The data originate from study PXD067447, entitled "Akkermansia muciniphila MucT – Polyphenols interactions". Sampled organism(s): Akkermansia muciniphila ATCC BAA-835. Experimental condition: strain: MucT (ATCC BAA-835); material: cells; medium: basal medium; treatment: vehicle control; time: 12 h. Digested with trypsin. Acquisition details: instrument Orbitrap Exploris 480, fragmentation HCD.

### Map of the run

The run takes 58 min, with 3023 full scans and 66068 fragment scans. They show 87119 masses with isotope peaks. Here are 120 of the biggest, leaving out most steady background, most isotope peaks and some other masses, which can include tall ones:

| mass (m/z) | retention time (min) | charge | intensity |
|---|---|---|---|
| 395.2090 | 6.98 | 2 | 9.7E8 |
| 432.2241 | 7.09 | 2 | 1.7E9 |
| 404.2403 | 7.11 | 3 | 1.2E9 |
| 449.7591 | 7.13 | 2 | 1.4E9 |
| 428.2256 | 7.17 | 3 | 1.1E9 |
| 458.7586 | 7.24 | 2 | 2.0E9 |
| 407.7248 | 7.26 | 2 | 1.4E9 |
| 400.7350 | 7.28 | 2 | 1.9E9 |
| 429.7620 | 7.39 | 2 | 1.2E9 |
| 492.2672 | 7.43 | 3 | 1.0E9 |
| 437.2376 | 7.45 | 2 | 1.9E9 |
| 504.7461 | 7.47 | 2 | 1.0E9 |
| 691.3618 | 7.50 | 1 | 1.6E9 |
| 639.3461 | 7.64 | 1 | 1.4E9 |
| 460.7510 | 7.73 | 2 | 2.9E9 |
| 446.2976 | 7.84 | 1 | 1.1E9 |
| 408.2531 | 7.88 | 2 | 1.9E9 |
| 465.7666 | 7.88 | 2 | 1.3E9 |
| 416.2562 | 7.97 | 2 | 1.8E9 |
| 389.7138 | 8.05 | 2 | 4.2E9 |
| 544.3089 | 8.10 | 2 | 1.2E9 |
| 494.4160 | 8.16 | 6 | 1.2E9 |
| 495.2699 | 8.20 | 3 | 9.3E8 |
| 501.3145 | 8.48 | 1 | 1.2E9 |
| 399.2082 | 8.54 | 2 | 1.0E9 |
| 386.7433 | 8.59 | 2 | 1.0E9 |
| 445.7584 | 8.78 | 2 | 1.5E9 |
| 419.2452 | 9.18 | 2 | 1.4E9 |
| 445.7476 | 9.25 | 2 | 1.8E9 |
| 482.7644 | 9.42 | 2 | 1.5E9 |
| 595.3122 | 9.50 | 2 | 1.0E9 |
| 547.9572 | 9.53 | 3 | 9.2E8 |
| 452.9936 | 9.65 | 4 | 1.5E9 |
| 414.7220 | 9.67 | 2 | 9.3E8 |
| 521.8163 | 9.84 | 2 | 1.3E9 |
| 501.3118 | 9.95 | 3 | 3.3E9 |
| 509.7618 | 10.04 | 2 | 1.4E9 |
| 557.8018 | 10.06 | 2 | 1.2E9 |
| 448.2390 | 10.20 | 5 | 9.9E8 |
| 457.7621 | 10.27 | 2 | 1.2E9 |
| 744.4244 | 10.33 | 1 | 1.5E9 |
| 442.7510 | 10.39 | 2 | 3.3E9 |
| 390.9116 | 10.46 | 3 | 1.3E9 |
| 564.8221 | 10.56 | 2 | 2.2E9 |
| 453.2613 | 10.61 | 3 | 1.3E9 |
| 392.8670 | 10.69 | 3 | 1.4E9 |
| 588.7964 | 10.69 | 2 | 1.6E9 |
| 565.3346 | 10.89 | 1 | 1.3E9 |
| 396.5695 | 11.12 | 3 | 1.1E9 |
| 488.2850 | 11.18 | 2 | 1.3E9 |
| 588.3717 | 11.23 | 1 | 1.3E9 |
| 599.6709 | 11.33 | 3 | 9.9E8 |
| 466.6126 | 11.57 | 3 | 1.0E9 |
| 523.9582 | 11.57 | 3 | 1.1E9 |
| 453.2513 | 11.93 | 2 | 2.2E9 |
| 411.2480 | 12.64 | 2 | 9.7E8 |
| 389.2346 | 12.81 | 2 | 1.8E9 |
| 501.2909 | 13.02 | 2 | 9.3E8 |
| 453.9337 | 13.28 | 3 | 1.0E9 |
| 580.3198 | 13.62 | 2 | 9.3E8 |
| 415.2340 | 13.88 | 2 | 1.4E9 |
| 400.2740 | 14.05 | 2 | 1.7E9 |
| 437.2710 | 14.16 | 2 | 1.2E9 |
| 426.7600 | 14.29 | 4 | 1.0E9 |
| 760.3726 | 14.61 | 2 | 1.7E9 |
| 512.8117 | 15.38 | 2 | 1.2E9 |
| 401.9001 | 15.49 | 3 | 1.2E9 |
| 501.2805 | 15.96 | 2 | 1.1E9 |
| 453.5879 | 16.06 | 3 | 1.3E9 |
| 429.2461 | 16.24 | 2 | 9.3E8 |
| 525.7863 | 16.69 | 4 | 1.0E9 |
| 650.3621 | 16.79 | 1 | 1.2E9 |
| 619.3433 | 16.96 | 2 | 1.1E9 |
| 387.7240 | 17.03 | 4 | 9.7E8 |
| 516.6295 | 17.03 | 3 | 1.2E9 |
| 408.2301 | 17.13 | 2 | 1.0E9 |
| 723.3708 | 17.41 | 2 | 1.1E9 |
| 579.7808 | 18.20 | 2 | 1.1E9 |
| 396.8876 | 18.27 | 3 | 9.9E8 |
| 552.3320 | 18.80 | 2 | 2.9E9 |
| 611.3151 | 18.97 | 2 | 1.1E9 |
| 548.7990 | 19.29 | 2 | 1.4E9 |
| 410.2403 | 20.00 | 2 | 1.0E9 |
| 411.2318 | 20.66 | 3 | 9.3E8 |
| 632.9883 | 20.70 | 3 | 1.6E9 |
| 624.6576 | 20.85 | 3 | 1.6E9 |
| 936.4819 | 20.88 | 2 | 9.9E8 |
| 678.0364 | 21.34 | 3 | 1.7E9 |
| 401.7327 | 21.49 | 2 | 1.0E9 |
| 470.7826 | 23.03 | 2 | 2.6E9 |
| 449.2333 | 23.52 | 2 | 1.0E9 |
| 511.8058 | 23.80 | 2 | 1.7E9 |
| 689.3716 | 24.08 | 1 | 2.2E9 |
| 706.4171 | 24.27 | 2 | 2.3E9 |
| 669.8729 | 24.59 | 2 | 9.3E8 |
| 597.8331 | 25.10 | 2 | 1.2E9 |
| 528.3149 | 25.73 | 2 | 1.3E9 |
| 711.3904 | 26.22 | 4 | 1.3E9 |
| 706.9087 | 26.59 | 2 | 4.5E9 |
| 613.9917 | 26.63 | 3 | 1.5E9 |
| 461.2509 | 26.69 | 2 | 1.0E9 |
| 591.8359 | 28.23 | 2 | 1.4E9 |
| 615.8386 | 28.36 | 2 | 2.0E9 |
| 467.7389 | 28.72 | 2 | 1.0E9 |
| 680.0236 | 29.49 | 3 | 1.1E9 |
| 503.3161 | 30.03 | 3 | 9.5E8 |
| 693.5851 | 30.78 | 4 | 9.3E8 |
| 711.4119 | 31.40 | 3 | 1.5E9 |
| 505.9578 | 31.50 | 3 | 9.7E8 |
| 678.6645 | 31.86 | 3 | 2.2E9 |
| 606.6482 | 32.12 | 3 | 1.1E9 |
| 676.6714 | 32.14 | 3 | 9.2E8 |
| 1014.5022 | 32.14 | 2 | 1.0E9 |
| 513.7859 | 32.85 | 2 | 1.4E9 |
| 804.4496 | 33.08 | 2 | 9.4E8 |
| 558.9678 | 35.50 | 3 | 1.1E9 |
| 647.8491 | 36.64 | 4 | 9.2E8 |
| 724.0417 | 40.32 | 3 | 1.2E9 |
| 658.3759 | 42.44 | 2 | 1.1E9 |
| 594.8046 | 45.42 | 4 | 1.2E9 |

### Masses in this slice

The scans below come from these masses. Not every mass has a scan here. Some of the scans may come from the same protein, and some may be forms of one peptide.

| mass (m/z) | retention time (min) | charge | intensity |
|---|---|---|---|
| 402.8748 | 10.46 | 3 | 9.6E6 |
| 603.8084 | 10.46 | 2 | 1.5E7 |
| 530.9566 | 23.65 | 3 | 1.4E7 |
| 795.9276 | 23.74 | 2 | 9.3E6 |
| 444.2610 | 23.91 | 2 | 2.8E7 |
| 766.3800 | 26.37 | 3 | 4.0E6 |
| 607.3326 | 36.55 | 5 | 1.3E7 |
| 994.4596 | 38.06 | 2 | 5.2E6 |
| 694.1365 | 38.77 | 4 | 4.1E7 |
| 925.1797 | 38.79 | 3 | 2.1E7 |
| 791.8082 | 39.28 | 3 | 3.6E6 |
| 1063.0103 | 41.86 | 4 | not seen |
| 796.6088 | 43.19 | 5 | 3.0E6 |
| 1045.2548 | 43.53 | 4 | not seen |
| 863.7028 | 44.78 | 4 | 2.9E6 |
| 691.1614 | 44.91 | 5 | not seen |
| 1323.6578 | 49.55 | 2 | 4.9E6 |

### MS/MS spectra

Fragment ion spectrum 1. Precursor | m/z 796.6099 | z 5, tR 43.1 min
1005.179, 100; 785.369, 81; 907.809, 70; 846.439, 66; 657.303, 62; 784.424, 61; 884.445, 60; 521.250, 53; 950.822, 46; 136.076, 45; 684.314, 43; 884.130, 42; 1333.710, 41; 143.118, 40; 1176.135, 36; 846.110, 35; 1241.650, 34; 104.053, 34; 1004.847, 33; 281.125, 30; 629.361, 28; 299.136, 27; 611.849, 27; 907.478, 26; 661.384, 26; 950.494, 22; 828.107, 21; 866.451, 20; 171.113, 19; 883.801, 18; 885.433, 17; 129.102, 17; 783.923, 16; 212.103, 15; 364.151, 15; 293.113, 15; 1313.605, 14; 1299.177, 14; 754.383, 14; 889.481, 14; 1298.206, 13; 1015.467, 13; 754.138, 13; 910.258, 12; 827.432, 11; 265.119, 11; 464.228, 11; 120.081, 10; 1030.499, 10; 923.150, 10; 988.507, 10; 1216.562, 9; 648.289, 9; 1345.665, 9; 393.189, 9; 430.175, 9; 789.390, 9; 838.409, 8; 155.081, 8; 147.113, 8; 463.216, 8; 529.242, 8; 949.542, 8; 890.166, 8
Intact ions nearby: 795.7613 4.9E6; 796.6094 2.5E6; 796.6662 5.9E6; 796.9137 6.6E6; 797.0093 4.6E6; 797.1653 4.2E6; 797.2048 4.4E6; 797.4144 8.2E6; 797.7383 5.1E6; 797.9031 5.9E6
Interpreted peaks: 393.189 (y3), 464.228 (y4), 521.250 (y5), 684.314 (y6), 785.369 (y7), 884.445 (y8), 1015.467 (y9), 1216.562 (y12), 1313.605 (y13), 657.303 (y13(2+)), 611.849 (b12(2+)), 661.384 (b13(2+)), 1176.135 (b23(2+)), 784.424 (b23(3+)), 1241.650 (b24(2+)), 828.107 (b24(3+)), 1298.206 (b25(2+)), 1333.710 (b26(2+)), 889.481 (b26(3+)), 648.289 (y13-H2O(2+)), 143.118 (internal AV-CO), 155.081 (internal PG), 171.113 (internal AV), 212.103 (internal PGG), 265.119 (internal TY), 299.136 (internal PGGS), 430.175 (internal PGGSM), 529.242 (internal PGGSMV), 104.053 (immonium M), 136.076 (immonium Y)
Peptide matches:
  LDGKRPVLASNAVGGESALRLMDMLAPGGSMVTYGAMSR | probable
Source protein: enoyl-[acyl-carrier-protein] reductase (Amuc_1190, B2URD0)

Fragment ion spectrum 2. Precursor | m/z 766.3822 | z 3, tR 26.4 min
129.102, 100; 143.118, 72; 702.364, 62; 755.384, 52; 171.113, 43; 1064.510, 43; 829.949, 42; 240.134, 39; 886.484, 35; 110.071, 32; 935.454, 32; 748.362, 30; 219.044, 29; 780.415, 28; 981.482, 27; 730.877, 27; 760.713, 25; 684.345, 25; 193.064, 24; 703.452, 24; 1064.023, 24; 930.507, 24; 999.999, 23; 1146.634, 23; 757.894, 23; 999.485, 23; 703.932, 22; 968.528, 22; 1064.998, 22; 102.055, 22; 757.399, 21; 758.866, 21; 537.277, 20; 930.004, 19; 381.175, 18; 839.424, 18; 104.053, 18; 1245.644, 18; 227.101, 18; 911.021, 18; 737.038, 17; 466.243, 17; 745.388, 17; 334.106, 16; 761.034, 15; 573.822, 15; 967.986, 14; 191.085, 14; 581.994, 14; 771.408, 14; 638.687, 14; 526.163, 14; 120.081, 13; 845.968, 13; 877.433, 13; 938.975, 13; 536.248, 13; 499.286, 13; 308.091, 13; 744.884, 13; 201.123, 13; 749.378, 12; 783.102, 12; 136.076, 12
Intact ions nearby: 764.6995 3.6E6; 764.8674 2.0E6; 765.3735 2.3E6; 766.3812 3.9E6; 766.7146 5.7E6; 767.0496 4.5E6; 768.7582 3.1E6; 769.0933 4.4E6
Interpreted peaks: 193.064 (y2), 308.091 (y3), 526.163 (y5), 935.454 (y17(2+)), 999.485 (y18(2+)), 1064.023 (y19(2+)), 171.113 (b2), 499.286 (b5), 730.877 (b13(2+)), 780.415 (b14(2+)), 829.949 (b15(2+)), 886.484 (b16(2+)), 930.004 (b17(2+)), 771.408 (b14-H2O(2+)), 143.118 (a2), 760.713 (prec-NH3(3+)), 334.106 (internal SMD), 102.055 (immonium E), 104.053 (immonium M), 120.081 (immonium F), 930.507 (b17(2+)+i)
Peptide matches:
  AVEKAQEEFRSGKVVLSMDCA | secure
Source protein: enoyl-[acyl-carrier-protein] reductase (Amuc_1190, B2URD0)

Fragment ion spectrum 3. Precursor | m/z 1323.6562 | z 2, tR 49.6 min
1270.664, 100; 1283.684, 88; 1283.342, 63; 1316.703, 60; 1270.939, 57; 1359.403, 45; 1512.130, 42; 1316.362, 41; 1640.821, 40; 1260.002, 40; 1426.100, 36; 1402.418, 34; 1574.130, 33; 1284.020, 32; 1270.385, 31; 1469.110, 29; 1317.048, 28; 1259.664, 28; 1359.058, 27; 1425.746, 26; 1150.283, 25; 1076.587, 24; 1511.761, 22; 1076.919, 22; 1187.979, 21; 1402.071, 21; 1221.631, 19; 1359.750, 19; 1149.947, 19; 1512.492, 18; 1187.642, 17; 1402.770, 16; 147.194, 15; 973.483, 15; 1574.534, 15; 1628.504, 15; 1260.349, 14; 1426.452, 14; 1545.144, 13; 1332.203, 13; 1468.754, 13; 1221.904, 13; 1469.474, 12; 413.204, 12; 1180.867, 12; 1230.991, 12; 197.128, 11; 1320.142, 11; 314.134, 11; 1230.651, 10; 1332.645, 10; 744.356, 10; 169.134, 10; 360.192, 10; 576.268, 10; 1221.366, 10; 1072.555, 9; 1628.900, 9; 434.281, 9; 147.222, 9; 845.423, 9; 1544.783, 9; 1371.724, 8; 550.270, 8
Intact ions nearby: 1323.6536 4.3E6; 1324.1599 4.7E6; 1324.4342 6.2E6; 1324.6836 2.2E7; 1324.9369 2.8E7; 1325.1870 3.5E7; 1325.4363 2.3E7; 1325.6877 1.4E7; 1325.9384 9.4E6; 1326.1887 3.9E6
Interpreted peaks: 845.423 (y9), 973.483 (y10), 1072.555 (y11), 1371.724 (y13), 1640.821 (y16), 1468.754 (y14-H2O)
Peptide matches:
  MLEGFVSLEPGDWLVQNAANSGVGR | uncertain
Source protein: enoyl-[acyl-carrier-protein] reductase (Amuc_1190, B2URD0), if the peptide is right

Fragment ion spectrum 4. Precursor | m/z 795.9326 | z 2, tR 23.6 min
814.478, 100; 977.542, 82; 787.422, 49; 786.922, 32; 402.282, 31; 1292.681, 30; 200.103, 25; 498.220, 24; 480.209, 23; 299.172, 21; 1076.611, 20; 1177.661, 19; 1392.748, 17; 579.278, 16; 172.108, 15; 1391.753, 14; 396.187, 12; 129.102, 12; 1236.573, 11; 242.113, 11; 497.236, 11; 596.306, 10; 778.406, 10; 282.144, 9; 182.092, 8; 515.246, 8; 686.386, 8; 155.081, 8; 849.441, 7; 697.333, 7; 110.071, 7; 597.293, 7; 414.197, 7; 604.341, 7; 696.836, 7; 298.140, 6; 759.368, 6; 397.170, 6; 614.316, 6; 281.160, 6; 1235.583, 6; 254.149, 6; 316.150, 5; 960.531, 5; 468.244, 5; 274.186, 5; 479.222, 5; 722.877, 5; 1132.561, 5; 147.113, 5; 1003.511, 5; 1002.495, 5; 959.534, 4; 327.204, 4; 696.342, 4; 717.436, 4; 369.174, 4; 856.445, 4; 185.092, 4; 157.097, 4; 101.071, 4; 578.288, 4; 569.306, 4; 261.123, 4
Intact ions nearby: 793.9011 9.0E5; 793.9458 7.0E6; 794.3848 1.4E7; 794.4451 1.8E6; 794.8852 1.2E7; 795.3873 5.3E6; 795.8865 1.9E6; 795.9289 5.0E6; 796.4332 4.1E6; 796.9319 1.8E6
Interpreted peaks: 147.113 (y1), 402.282 (y3), 604.341 (y5), 814.478 (y7), 977.542 (y8), 1076.611 (y9), 1177.661 (y10), 1292.681 (y11), 1391.753 (y12), 200.103 (b2), 299.172 (b3), 414.197 (b4), 515.246 (b5), 614.316 (b6), 722.877 (b13(2+)), 129.102 (y1-H2O), 959.534 (y8-H2O), 182.092 (b2-H2O), 281.160 (b3-H2O), 282.144 (b3-NH3), 396.187 (b4-H2O), 397.170 (b4-NH3), 497.236 (b5-H2O), 498.220 (b5-NH3), 596.306 (b6-H2O), 597.293 (b6-NH3), 759.368 (b7-H2O), 101.071 (a1), 172.108 (a2), 786.922 (prec-H2O(2+)), 787.422 (prec-NH3(2+)), 261.123 (internal YP), 298.140 (internal VDT-H2O), 316.150 (internal VDT), 960.531 (y8-H2O+i), 1392.748 (y12+i)
Peptide matches:
  QAVDTVYPLSDVRK | secure
Source protein: enoyl-[acyl-carrier-protein] reductase (Amuc_1190, B2URD0)

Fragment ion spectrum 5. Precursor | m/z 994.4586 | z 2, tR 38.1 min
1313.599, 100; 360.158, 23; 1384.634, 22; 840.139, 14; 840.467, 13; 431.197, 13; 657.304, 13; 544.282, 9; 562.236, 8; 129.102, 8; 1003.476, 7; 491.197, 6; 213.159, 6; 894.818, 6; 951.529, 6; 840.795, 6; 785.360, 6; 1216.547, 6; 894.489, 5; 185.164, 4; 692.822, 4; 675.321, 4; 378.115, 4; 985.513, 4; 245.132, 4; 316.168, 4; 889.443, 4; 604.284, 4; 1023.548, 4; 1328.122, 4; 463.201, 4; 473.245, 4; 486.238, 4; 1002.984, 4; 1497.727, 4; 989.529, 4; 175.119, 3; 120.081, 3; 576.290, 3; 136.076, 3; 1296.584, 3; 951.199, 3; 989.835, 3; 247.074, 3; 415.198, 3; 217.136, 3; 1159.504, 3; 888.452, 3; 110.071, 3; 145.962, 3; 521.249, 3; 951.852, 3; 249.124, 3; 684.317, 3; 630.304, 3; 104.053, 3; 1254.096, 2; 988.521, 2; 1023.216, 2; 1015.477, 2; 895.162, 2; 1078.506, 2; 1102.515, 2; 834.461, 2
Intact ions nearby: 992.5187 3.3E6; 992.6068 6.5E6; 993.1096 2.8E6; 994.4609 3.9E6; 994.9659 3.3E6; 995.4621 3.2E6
Against scan 1, this peptide measures about 1991.11 Da lighter. Shared peaks include that scan's y5, y6, y7, y9, y12, y13 and y13(2+).
Interpreted peaks: 175.119 (y1), 521.249 (y5), 684.317 (y6), 785.360 (y7), 1015.477 (y9), 1102.515 (y10), 1216.547 (y12), 1313.599 (y13), 657.304 (y13(2+)), 1384.634 (y14), 692.822 (y14(2+)), 1497.727 (y15), 245.132 (b2), 360.158 (b3), 491.197 (b4), 604.284 (b5), 675.321 (b6), 1296.584 (y13-NH3), 217.136 (a2), 463.201 (a4), 576.290 (a5), 247.074 (internal MD), 316.168 (internal MLA), 378.115 (internal MDM), 431.197 (internal DMLA), 104.053 (immonium M), 136.076 (immonium Y)
Peptide matches:
  LMDMLAPGGSMVTYGAMSR | secure
Source protein: enoyl-[acyl-carrier-protein] reductase (Amuc_1190, B2URD0)

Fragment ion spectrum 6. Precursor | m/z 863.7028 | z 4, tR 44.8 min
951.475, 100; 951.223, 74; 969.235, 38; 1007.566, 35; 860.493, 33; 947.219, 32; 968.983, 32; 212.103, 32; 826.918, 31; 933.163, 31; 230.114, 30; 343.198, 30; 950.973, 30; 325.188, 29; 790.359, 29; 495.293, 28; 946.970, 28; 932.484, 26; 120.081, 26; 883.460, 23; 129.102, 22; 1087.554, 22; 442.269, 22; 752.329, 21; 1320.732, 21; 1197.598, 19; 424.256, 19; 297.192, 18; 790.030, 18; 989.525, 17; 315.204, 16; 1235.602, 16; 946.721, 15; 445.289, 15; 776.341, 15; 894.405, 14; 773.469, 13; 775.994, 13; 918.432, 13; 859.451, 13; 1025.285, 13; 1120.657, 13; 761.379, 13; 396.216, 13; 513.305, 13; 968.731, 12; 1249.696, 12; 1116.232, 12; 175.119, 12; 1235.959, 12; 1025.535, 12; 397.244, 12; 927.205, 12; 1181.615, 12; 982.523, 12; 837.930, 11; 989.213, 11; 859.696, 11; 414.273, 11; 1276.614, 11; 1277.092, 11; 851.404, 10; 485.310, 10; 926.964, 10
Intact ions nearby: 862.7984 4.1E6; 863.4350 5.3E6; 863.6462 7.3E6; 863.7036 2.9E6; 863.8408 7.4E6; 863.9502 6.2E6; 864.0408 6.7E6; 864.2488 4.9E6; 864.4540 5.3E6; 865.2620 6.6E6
Interpreted peaks: 175.119 (y1), 826.918 (b15(2+)), 883.460 (b16(2+)), 982.523 (b18(2+)), 1276.614 (b24(2+)), 851.404 (b24(3+)), 859.451 (prec-NH3(4+)), 859.696 (prec-NH3(4+)+i)
Peptide matches:
  RPDELRDELTALGADLVVGEDDGDVVKNTLAR | uncertain
Source protein: enoyl-[acyl-carrier-protein] reductase (Amuc_1190, B2URD0), if the peptide is right
Another precursor seems to contribute: AGTLVAPNGWSPEHGPREDGVMHDQQLIAELFSNTIKAAR [z=5] - 230.114 (b3), 343.198 (b4), 442.269 (b5), 445.289 (y4), 513.305 (b6), 773.469 (y7), 860.493 (y8), 1007.566 (y9), 1120.657 (y10), 1249.696 (y11), 1320.732 (y12)

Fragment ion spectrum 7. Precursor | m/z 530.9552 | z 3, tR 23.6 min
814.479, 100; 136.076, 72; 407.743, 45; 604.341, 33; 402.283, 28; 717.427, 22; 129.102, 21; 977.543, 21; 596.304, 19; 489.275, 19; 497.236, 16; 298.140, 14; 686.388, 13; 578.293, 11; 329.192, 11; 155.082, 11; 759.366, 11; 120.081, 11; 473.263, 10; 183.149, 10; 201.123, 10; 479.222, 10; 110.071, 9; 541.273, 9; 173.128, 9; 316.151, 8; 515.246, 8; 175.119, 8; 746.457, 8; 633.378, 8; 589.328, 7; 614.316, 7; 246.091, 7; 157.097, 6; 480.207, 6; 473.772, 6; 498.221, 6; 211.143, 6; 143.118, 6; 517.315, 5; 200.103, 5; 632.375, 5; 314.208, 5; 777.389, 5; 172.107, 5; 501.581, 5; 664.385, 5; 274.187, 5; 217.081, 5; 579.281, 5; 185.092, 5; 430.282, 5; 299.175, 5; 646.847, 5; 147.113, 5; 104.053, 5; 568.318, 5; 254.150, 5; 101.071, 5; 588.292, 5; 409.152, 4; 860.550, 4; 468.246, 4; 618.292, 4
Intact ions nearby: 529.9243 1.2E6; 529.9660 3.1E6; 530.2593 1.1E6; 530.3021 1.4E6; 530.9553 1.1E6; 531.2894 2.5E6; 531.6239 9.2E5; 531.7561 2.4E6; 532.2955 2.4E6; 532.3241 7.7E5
The same neutral mass as scan 4, in a different charge state and at about the same time. The peaks in common include that scan's b3, b5, b6, y1, y3, y5, y7 and y8.
Interpreted peaks: 147.113 (y1), 402.283 (y3), 517.315 (y4), 604.341 (y5), 717.427 (y6), 814.479 (y7), 407.743 (y7(2+)), 977.543 (y8), 489.275 (y8(2+)), 589.328 (y10(2+)), 646.847 (y11(2+)), 200.103 (b2), 299.175 (b3), 515.246 (b5), 614.316 (b6), 129.102 (y1-H2O), 497.236 (b5-H2O), 498.221 (b5-NH3), 596.304 (b6-H2O), 759.366 (b7-H2O), 101.071 (a1), 172.107 (a2), 173.128 (internal TV-CO), 183.149 (internal PL-CO), 201.123 (internal TV), 211.143 (internal PL), 217.081 (internal DT), 298.140 (internal VDT-H2O), 316.151 (internal VDT), 136.076 (immonium Y)
Peptide matches:
  QAVDTVYPLSDVRK | secure
Source protein: enoyl-[acyl-carrier-protein] reductase (Amuc_1190, B2URD0)

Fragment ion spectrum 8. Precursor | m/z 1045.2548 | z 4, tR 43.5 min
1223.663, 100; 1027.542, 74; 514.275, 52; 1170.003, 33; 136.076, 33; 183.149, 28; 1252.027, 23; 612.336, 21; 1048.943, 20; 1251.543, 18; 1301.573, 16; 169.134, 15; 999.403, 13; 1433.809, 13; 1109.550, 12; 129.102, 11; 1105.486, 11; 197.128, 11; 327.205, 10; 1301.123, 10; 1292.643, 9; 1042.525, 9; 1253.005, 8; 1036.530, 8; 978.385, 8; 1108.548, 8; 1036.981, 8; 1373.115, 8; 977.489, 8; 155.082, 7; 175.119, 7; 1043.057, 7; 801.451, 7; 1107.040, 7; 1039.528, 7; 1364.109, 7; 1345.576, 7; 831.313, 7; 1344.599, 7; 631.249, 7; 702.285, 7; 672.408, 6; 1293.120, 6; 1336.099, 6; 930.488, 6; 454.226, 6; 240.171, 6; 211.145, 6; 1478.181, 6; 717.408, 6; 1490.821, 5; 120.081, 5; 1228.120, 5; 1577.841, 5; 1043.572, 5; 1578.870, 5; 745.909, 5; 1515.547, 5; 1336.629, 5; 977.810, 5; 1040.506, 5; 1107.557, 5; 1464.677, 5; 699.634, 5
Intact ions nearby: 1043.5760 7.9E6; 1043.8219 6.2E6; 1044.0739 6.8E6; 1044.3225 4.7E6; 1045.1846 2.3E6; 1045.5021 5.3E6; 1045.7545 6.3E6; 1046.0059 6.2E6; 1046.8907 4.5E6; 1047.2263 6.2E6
Interpreted peaks: 175.119 (y1), 672.408 (y6), 801.451 (y7), 930.488 (y8), 1027.542 (y9), 514.275 (y9(2+)), 1223.663 (y11), 612.336 (y11(2+)), 1433.809 (y13), 717.408 (y13(2+)), 1490.821 (y14), 745.909 (y14(2+)), 1577.841 (y15), 631.249 (b5), 702.285 (b6), 831.313 (b7), 978.385 (b8), 1515.547 (b13), 999.403 (b17(2+)), 1048.943 (b18(2+)), 699.634 (b18(3+)), 1105.486 (b19(2+)), 1170.003 (b20(2+)), 1251.543 (b21(2+)), 1344.599 (b23(2+)), 1373.115 (b24(2+)), 1478.181 (b26(2+)), 1364.109 (b24-H2O(2+)), 155.082 (internal GP), 169.134 (internal PV-CO), 183.149 (internal PI-CO), 197.128 (internal PV), 211.145 (internal PI), 120.081 (immonium F), 136.076 (immonium Y)
Peptide matches:
  SENHYAEFSECSMKPQEVLEYVSGPIPVPEEGEVLVR | secure
Source protein: enoyl-[acyl-carrier-protein] reductase (Amuc_1190, B2URD0)

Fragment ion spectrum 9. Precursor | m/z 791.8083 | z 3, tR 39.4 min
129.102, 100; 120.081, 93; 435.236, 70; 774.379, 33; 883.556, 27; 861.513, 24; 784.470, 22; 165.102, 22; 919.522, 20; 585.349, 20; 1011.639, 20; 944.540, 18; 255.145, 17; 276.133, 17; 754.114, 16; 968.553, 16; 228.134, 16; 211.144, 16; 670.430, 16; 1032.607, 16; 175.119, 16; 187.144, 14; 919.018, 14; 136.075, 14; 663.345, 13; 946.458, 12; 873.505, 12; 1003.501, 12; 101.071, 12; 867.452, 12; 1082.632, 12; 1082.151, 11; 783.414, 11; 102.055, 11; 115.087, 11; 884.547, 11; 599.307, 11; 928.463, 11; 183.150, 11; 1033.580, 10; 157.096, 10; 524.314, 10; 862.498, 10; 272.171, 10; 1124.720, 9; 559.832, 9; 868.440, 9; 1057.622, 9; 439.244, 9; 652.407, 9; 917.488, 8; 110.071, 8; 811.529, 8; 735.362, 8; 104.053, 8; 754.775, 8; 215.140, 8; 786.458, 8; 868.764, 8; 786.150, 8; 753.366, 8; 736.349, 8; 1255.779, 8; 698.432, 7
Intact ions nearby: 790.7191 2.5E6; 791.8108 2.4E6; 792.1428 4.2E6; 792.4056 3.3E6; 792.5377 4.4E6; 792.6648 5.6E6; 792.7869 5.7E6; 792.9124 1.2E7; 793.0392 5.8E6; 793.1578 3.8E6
Interpreted peaks: 175.119 (y1), 670.430 (y6), 784.470 (y7), 1011.639 (y9), 1124.720 (y10), 1255.779 (y11), 861.513 (y16(2+)), 919.018 (y17(2+)), 968.553 (y18(2+)), 1032.607 (y19(2+)), 1082.151 (y20(2+)), 754.114 (y21(3+)), 211.144 (b2), 652.407 (b6), 524.314 (b10(2+)), 559.832 (b11(2+)), 786.458 (b15-H2O(2+)), 183.150 (a2), 101.071 (immonium Q), 104.053 (immonium M), 919.522 (y17(2+)+i)
Peptide matches:
  LPVKVDPVQAAMLKVNPLTALR | secure
Source protein: enoyl-[acyl-carrier-protein] reductase (Amuc_1190, B2URD0)

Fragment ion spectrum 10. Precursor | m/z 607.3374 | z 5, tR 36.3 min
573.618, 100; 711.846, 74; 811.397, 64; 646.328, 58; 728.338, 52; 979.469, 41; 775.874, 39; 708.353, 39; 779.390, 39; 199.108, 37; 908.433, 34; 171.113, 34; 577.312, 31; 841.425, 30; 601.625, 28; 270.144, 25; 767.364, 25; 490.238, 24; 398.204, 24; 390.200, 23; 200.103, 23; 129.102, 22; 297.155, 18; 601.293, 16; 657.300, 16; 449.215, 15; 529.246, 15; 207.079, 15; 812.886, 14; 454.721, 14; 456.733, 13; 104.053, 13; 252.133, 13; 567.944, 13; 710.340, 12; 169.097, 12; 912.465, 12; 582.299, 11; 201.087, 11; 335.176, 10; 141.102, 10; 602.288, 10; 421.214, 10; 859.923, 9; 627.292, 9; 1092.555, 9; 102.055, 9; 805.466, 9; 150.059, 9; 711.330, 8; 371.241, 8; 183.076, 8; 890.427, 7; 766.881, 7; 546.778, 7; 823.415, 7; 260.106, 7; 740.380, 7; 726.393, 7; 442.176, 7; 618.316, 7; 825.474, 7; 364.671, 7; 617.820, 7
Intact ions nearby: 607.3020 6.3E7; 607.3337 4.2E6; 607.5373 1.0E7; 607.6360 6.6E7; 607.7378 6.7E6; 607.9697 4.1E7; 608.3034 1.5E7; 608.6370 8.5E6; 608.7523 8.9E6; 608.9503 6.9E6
Interpreted peaks: 805.466 (y7), 825.474 (y15(2+)), 726.393 (b7), 104.053 (immonium M)
Peptide matches:
  MKAAPINPADINFVQGVYGLKPVLPHSR | uncertain
Source protein: enoyl-[acyl-carrier-protein] reductase (Amuc_1190, B2URD0), if the peptide is right
Another precursor seems to contribute: TPAQMGAALAEAMKNKGM [z=3] - 150.059 (y1), 199.108 (b2), 207.079 (y2), 270.144 (b3), 335.176 (y3), 398.204 (b4), 449.215 (y4), 529.246 (b5), 577.312 (y5), 657.300 (b7), 708.353 (y6), 728.338 (b8), 779.390 (y7), 841.425 (b9), 908.433 (y8), 912.465 (b10), 979.469 (y9), 1092.555 (y10)

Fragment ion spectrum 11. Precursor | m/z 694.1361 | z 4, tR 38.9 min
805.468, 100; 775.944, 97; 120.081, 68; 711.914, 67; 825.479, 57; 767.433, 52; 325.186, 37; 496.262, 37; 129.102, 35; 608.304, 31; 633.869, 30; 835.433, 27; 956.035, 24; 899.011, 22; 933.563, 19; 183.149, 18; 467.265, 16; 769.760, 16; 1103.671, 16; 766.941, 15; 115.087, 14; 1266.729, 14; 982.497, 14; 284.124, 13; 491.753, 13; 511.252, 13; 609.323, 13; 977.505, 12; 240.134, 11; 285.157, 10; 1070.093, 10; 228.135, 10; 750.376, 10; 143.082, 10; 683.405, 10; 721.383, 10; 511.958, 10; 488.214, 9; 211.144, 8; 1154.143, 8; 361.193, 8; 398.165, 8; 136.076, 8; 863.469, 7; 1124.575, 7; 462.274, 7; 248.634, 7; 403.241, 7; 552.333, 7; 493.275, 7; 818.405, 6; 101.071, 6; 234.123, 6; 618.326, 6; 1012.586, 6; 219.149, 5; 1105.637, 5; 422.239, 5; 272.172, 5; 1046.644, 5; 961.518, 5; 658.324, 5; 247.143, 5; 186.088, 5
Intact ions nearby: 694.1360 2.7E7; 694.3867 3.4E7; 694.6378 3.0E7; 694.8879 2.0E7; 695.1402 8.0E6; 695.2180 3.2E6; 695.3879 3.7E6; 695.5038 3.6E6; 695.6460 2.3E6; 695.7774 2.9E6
Interpreted peaks: 496.262 (y4), 248.634 (y4(2+)), 805.468 (y7), 403.241 (y7(2+)), 933.563 (y8), 1046.644 (y9), 1103.671 (y10), 552.333 (y10(2+)), 1266.729 (y11), 633.869 (y11(2+)), 683.405 (y12(2+)), 711.914 (y13(2+)), 775.944 (y14(2+)), 825.479 (y15(2+)), 899.011 (y16(2+)), 956.035 (y17(2+)), 1012.586 (y18(2+)), 1070.093 (y19(2+)), 1154.143 (y21(2+)), 769.760 (y21(3+)), 143.082 (b2), 240.134 (b3), 467.265 (b5), 750.376 (b8), 863.469 (b9), 977.505 (b10), 1124.575 (b11), 766.941 (y14-H2O(2+)), 767.433 (y14-NH3(2+)), 618.326 (b7-NH3), 115.087 (a2), 183.149 (internal PI-CO), 186.088 (internal QG), 211.144 (internal PI), 219.149 (internal FV-CO), 228.135 (internal IN), 247.143 (internal FV), 284.124 (internal PAD), 285.157 (internal VQG), 325.186 (internal PIN), 398.165 (internal NPAD), 422.239 (internal PINP), 462.274 (internal YGLK), 493.275 (internal PINPA), 511.252 (internal PADIN), 608.304 (internal PINPAD), 658.324 (internal PADINF), 101.071 (immonium Q), 120.081 (immonium F), 136.076 (immonium Y)
Peptide matches:
  AAPINPADINFVQGVYGLKPVLPHSR | secure
Source protein: enoyl-[acyl-carrier-protein] reductase (Amuc_1190, B2URD0)

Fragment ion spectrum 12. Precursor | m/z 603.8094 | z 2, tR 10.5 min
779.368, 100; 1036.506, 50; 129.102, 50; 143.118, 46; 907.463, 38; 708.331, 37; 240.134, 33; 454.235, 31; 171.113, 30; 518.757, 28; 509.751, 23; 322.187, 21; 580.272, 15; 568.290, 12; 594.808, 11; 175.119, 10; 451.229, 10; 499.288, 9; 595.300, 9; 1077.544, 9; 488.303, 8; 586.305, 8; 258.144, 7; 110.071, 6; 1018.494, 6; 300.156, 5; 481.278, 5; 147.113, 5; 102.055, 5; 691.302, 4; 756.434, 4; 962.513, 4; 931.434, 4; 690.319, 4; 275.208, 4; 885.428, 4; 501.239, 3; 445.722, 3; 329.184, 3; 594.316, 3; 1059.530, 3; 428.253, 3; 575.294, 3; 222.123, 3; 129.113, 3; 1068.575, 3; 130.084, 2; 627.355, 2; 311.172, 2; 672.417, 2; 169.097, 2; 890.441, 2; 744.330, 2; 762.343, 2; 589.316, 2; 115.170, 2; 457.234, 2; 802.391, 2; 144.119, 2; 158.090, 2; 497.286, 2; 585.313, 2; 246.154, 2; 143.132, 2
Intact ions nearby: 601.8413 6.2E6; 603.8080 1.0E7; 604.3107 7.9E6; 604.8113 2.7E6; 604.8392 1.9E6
Against scan 2, this peptide measures about 1090.52 Da lighter. Recurring here: scan 2's b2 and b5. Shifted by that mass, divided by the ion's charge: scan 2's y18(2+) to 454.235 (y7(2+) here), y19(2+) to 518.757 (y8(2+) here).
Interpreted peaks: 175.119 (y1), 322.187 (y2), 451.229 (y3), 580.272 (y4), 708.331 (y5), 779.368 (y6), 907.463 (y7), 454.235 (y7(2+)), 1036.506 (y8), 518.757 (y8(2+)), 568.290 (y9(2+)), 171.113 (b2), 300.156 (b3), 428.253 (b4), 499.288 (b5), 885.428 (b8), 158.090 (y1-NH3), 690.319 (y5-H2O), 691.302 (y5-NH3), 762.343 (y6-NH3), 890.441 (y7-NH3), 445.722 (y7-NH3(2+)), 1018.494 (y8-H2O), 509.751 (y8-H2O(2+)), 481.278 (b5-H2O), 143.118 (a2), 594.808 (prec-H2O(2+)), 595.300 (prec-NH3(2+)), 240.134 (internal EK-H2O), 258.144 (internal EK), 311.172 (internal EKA-H2O), 329.184 (internal EKA), 102.055 (immonium E), 129.113 (immonium R), 144.119 (a2+i)
Peptide matches:
  AVEKAQEEFR | secure
Source protein: enoyl-[acyl-carrier-protein] reductase (Amuc_1190, B2URD0)

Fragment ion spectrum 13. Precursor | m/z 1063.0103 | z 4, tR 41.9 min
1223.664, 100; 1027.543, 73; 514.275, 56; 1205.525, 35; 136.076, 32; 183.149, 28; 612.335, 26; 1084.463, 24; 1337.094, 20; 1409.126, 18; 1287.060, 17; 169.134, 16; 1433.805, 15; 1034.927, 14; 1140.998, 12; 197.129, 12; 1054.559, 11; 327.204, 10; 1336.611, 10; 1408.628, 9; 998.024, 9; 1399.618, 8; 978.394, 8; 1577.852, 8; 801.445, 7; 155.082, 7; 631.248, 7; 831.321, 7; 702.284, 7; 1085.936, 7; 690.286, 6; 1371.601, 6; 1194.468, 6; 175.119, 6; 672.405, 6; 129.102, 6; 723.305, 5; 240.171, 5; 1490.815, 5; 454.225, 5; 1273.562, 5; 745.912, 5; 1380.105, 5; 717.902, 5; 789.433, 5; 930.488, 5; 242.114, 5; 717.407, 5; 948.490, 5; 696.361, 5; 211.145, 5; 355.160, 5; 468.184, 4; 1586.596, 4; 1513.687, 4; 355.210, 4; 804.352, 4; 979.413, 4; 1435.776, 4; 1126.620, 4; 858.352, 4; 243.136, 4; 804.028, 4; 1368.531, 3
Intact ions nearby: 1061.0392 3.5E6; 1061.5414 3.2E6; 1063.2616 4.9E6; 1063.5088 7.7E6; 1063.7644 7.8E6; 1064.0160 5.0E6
Against scan 8, this peptide measures about 71.02 Da heavier. Recurring here: that scan's y9(2+), y11, y11(2+), y13, y13(2+), y14, y14(2+) and y15. Moved by the same mass, divided by the ion's charge: that scan's b13 to 1586.596, b17(2+) to 1034.927, b18(2+) to 1084.463, b18(3+) to 723.305, b19(2+) to 1140.998.
Interpreted peaks: 175.119 (y1), 672.405 (y6), 801.445 (y7), 930.488 (y8), 1027.543 (y9), 514.275 (y9(2+)), 1126.620 (y10), 1223.664 (y11), 612.335 (y11(2+)), 1433.805 (y13), 717.407 (y13(2+)), 1490.815 (y14), 745.912 (y14(2+)), 1577.852 (y15), 789.433 (y15(2+)), 468.184 (b4), 631.248 (b5), 702.284 (b6), 831.321 (b7), 978.394 (b8), 1194.468 (b10), 1368.531 (b11), 1586.596 (b13), 1034.927 (b17(2+)), 690.286 (b17(3+)), 1084.463 (b18(2+)), 723.305 (b18(3+)), 1140.998 (b19(2+)), 1205.525 (b20(2+)), 804.028 (b20(3+)), 1287.060 (b21(2+)), 1380.105 (b23(2+)), 1408.628 (b24(2+)), 1513.687 (b26(2+)), 1371.601 (b23-NH3(2+)), 1399.618 (b24-H2O(2+)), 155.082 (internal GP), 169.134 (internal PV-CO), 183.149 (internal PI-CO), 197.129 (internal PV), 211.145 (internal PI), 242.114 (internal SGP), 243.136 (internal LE), 355.160 (internal PQE), 696.361 (internal PQEVLE), 136.076 (immonium Y), 1409.126 (b24(2+)+i)
Peptide matches:
  SENHYAEFSEC[Propionamide]SMKPQEVLEYVSGPIPVPEEGEVLVR | probable
Source protein: enoyl-[acyl-carrier-protein] reductase (Amuc_1190, B2URD0)

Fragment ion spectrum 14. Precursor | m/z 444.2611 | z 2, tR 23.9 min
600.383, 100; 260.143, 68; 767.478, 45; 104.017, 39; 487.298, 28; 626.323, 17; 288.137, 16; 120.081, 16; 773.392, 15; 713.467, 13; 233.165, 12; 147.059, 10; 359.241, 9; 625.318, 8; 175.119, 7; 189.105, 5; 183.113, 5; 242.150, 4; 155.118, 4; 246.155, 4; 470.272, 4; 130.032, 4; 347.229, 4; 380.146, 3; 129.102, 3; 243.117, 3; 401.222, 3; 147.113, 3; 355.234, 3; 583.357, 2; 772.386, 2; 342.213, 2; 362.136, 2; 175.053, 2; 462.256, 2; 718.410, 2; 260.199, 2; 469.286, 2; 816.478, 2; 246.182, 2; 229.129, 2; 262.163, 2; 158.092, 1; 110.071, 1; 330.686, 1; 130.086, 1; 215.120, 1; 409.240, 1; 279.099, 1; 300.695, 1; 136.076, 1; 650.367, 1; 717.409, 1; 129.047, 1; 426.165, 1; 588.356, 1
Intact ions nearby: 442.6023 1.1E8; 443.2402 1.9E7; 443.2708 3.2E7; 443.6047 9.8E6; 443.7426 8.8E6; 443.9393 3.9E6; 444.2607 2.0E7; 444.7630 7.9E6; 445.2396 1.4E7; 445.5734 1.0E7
Interpreted peaks: 175.119 (y1), 246.155 (y2), 359.241 (y3), 487.298 (y4), 600.383 (y5), 300.695 (y5(2+)), 713.467 (y6), 288.137 (b2), 401.222 (b3), 158.092 (y1-NH3), 229.129 (y2-NH3), 342.213 (y3-NH3), 469.286 (y4-H2O), 470.272 (y4-NH3), 583.357 (y5-NH3), 147.059 (a1), 260.143 (a2), 242.150 (internal IQ), 355.234 (internal IIQ)
Peptide matches:
  C[Propionamide]IIQLAR | probable
Source protein: enoyl-[acyl-carrier-protein] reductase (Amuc_1190, B2URD0)

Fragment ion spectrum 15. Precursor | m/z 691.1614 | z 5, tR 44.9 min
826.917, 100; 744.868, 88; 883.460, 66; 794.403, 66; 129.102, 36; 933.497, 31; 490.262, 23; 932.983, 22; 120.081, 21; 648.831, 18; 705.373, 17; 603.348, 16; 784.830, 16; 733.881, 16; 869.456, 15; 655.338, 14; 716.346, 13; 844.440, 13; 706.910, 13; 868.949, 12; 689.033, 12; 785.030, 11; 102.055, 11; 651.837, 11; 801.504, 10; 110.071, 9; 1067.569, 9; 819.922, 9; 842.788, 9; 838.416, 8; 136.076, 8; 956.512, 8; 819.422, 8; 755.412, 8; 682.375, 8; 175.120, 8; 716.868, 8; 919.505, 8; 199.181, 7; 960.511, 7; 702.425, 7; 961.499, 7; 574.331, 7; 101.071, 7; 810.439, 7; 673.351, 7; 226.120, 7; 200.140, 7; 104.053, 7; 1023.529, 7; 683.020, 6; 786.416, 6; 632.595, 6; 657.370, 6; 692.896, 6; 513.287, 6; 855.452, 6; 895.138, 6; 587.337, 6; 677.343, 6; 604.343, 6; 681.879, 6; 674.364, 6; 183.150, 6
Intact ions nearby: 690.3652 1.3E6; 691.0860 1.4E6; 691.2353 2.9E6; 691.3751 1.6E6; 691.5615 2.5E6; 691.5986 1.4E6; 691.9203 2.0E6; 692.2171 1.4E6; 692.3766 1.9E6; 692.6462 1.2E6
Interpreted peaks: 175.120 (y1), 574.331 (y5), 702.425 (y6), 651.837 (y12(2+)), 744.868 (y14(2+)), 794.403 (y15(2+)), 648.831 (b11(2+)), 705.373 (b12(2+)), 733.881 (b13(2+)), 826.917 (b15(2+)), 883.460 (b16(2+)), 932.983 (b17(2+)), 674.364 (b19(3+)), 102.055 (immonium E)
Peptide matches:
  RPDELRDELTALGADLVVGEDDGDVVKNTLAR | probable
Source protein: enoyl-[acyl-carrier-protein] reductase (Amuc_1190, B2URD0)

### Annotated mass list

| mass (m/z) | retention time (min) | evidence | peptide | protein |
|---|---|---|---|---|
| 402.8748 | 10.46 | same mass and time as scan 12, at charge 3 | AVEKAQEEFR | enoyl-[acyl-carrier-protein] reductase (B2URD0) |
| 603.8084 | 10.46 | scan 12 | AVEKAQEEFR | enoyl-[acyl-carrier-protein] reductase (B2URD0) |
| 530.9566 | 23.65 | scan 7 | QAVDTVYPLSDVRK | enoyl-[acyl-carrier-protein] reductase (B2URD0) |
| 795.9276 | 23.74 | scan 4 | QAVDTVYPLSDVRK | enoyl-[acyl-carrier-protein] reductase (B2URD0) |
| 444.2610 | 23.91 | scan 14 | C[Propionamide]IIQLAR | enoyl-[acyl-carrier-protein] reductase (B2URD0) |
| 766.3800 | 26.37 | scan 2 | AVEKAQEEFRSGKVVLSMDCA | enoyl-[acyl-carrier-protein] reductase (B2URD0) |
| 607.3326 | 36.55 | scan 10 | MKAAPINPADINFVQGVYGLKPVLPHSR (uncertain) | enoyl-[acyl-carrier-protein] reductase (B2URD0), if the peptide is right |
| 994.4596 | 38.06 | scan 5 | LMDMLAPGGSMVTYGAMSR | enoyl-[acyl-carrier-protein] reductase (B2URD0) |
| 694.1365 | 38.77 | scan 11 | AAPINPADINFVQGVYGLKPVLPHSR | enoyl-[acyl-carrier-protein] reductase (B2URD0) |
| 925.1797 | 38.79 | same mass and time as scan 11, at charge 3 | AAPINPADINFVQGVYGLKPVLPHSR | enoyl-[acyl-carrier-protein] reductase (B2URD0) |
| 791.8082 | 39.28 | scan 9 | LPVKVDPVQAAMLKVNPLTALR | enoyl-[acyl-carrier-protein] reductase (B2URD0) |
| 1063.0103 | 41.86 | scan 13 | SENHYAEFSEC[Propionamide]SMKPQEVLEYVSGPIPVPEEGEVLVR | enoyl-[acyl-carrier-protein] reductase (B2URD0) |
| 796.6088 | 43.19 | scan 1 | LDGKRPVLASNAVGGESALRLMDMLAPGGSMVTYGAMSR | enoyl-[acyl-carrier-protein] reductase (B2URD0) |
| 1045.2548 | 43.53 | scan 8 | SENHYAEFSECSMKPQEVLEYVSGPIPVPEEGEVLVR | enoyl-[acyl-carrier-protein] reductase (B2URD0) |
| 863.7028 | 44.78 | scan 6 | RPDELRDELTALGADLVVGEDDGDVVKNTLAR (uncertain) | enoyl-[acyl-carrier-protein] reductase (B2URD0), if the peptide is right |
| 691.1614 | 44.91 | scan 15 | RPDELRDELTALGADLVVGEDDGDVVKNTLAR | enoyl-[acyl-carrier-protein] reductase (B2URD0) |
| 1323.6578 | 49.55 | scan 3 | MLEGFVSLEPGDWLVQNAANSGVGR (uncertain) | enoyl-[acyl-carrier-protein] reductase (B2URD0), if the peptide is right |

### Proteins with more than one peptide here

- Scans 1, 2, 4, 5, 7, 8, 9, 11, 12, 13, 14 and 15: 10 peptides of enoyl-[acyl-carrier-protein] reductase (Amuc_1190, B2URD0). These scans cover residues 2-38, 41-66, 112-133, 159-165, 177-247 and 299-333 of its 333 residues. Scans 3, 6 and 10 may belong here too.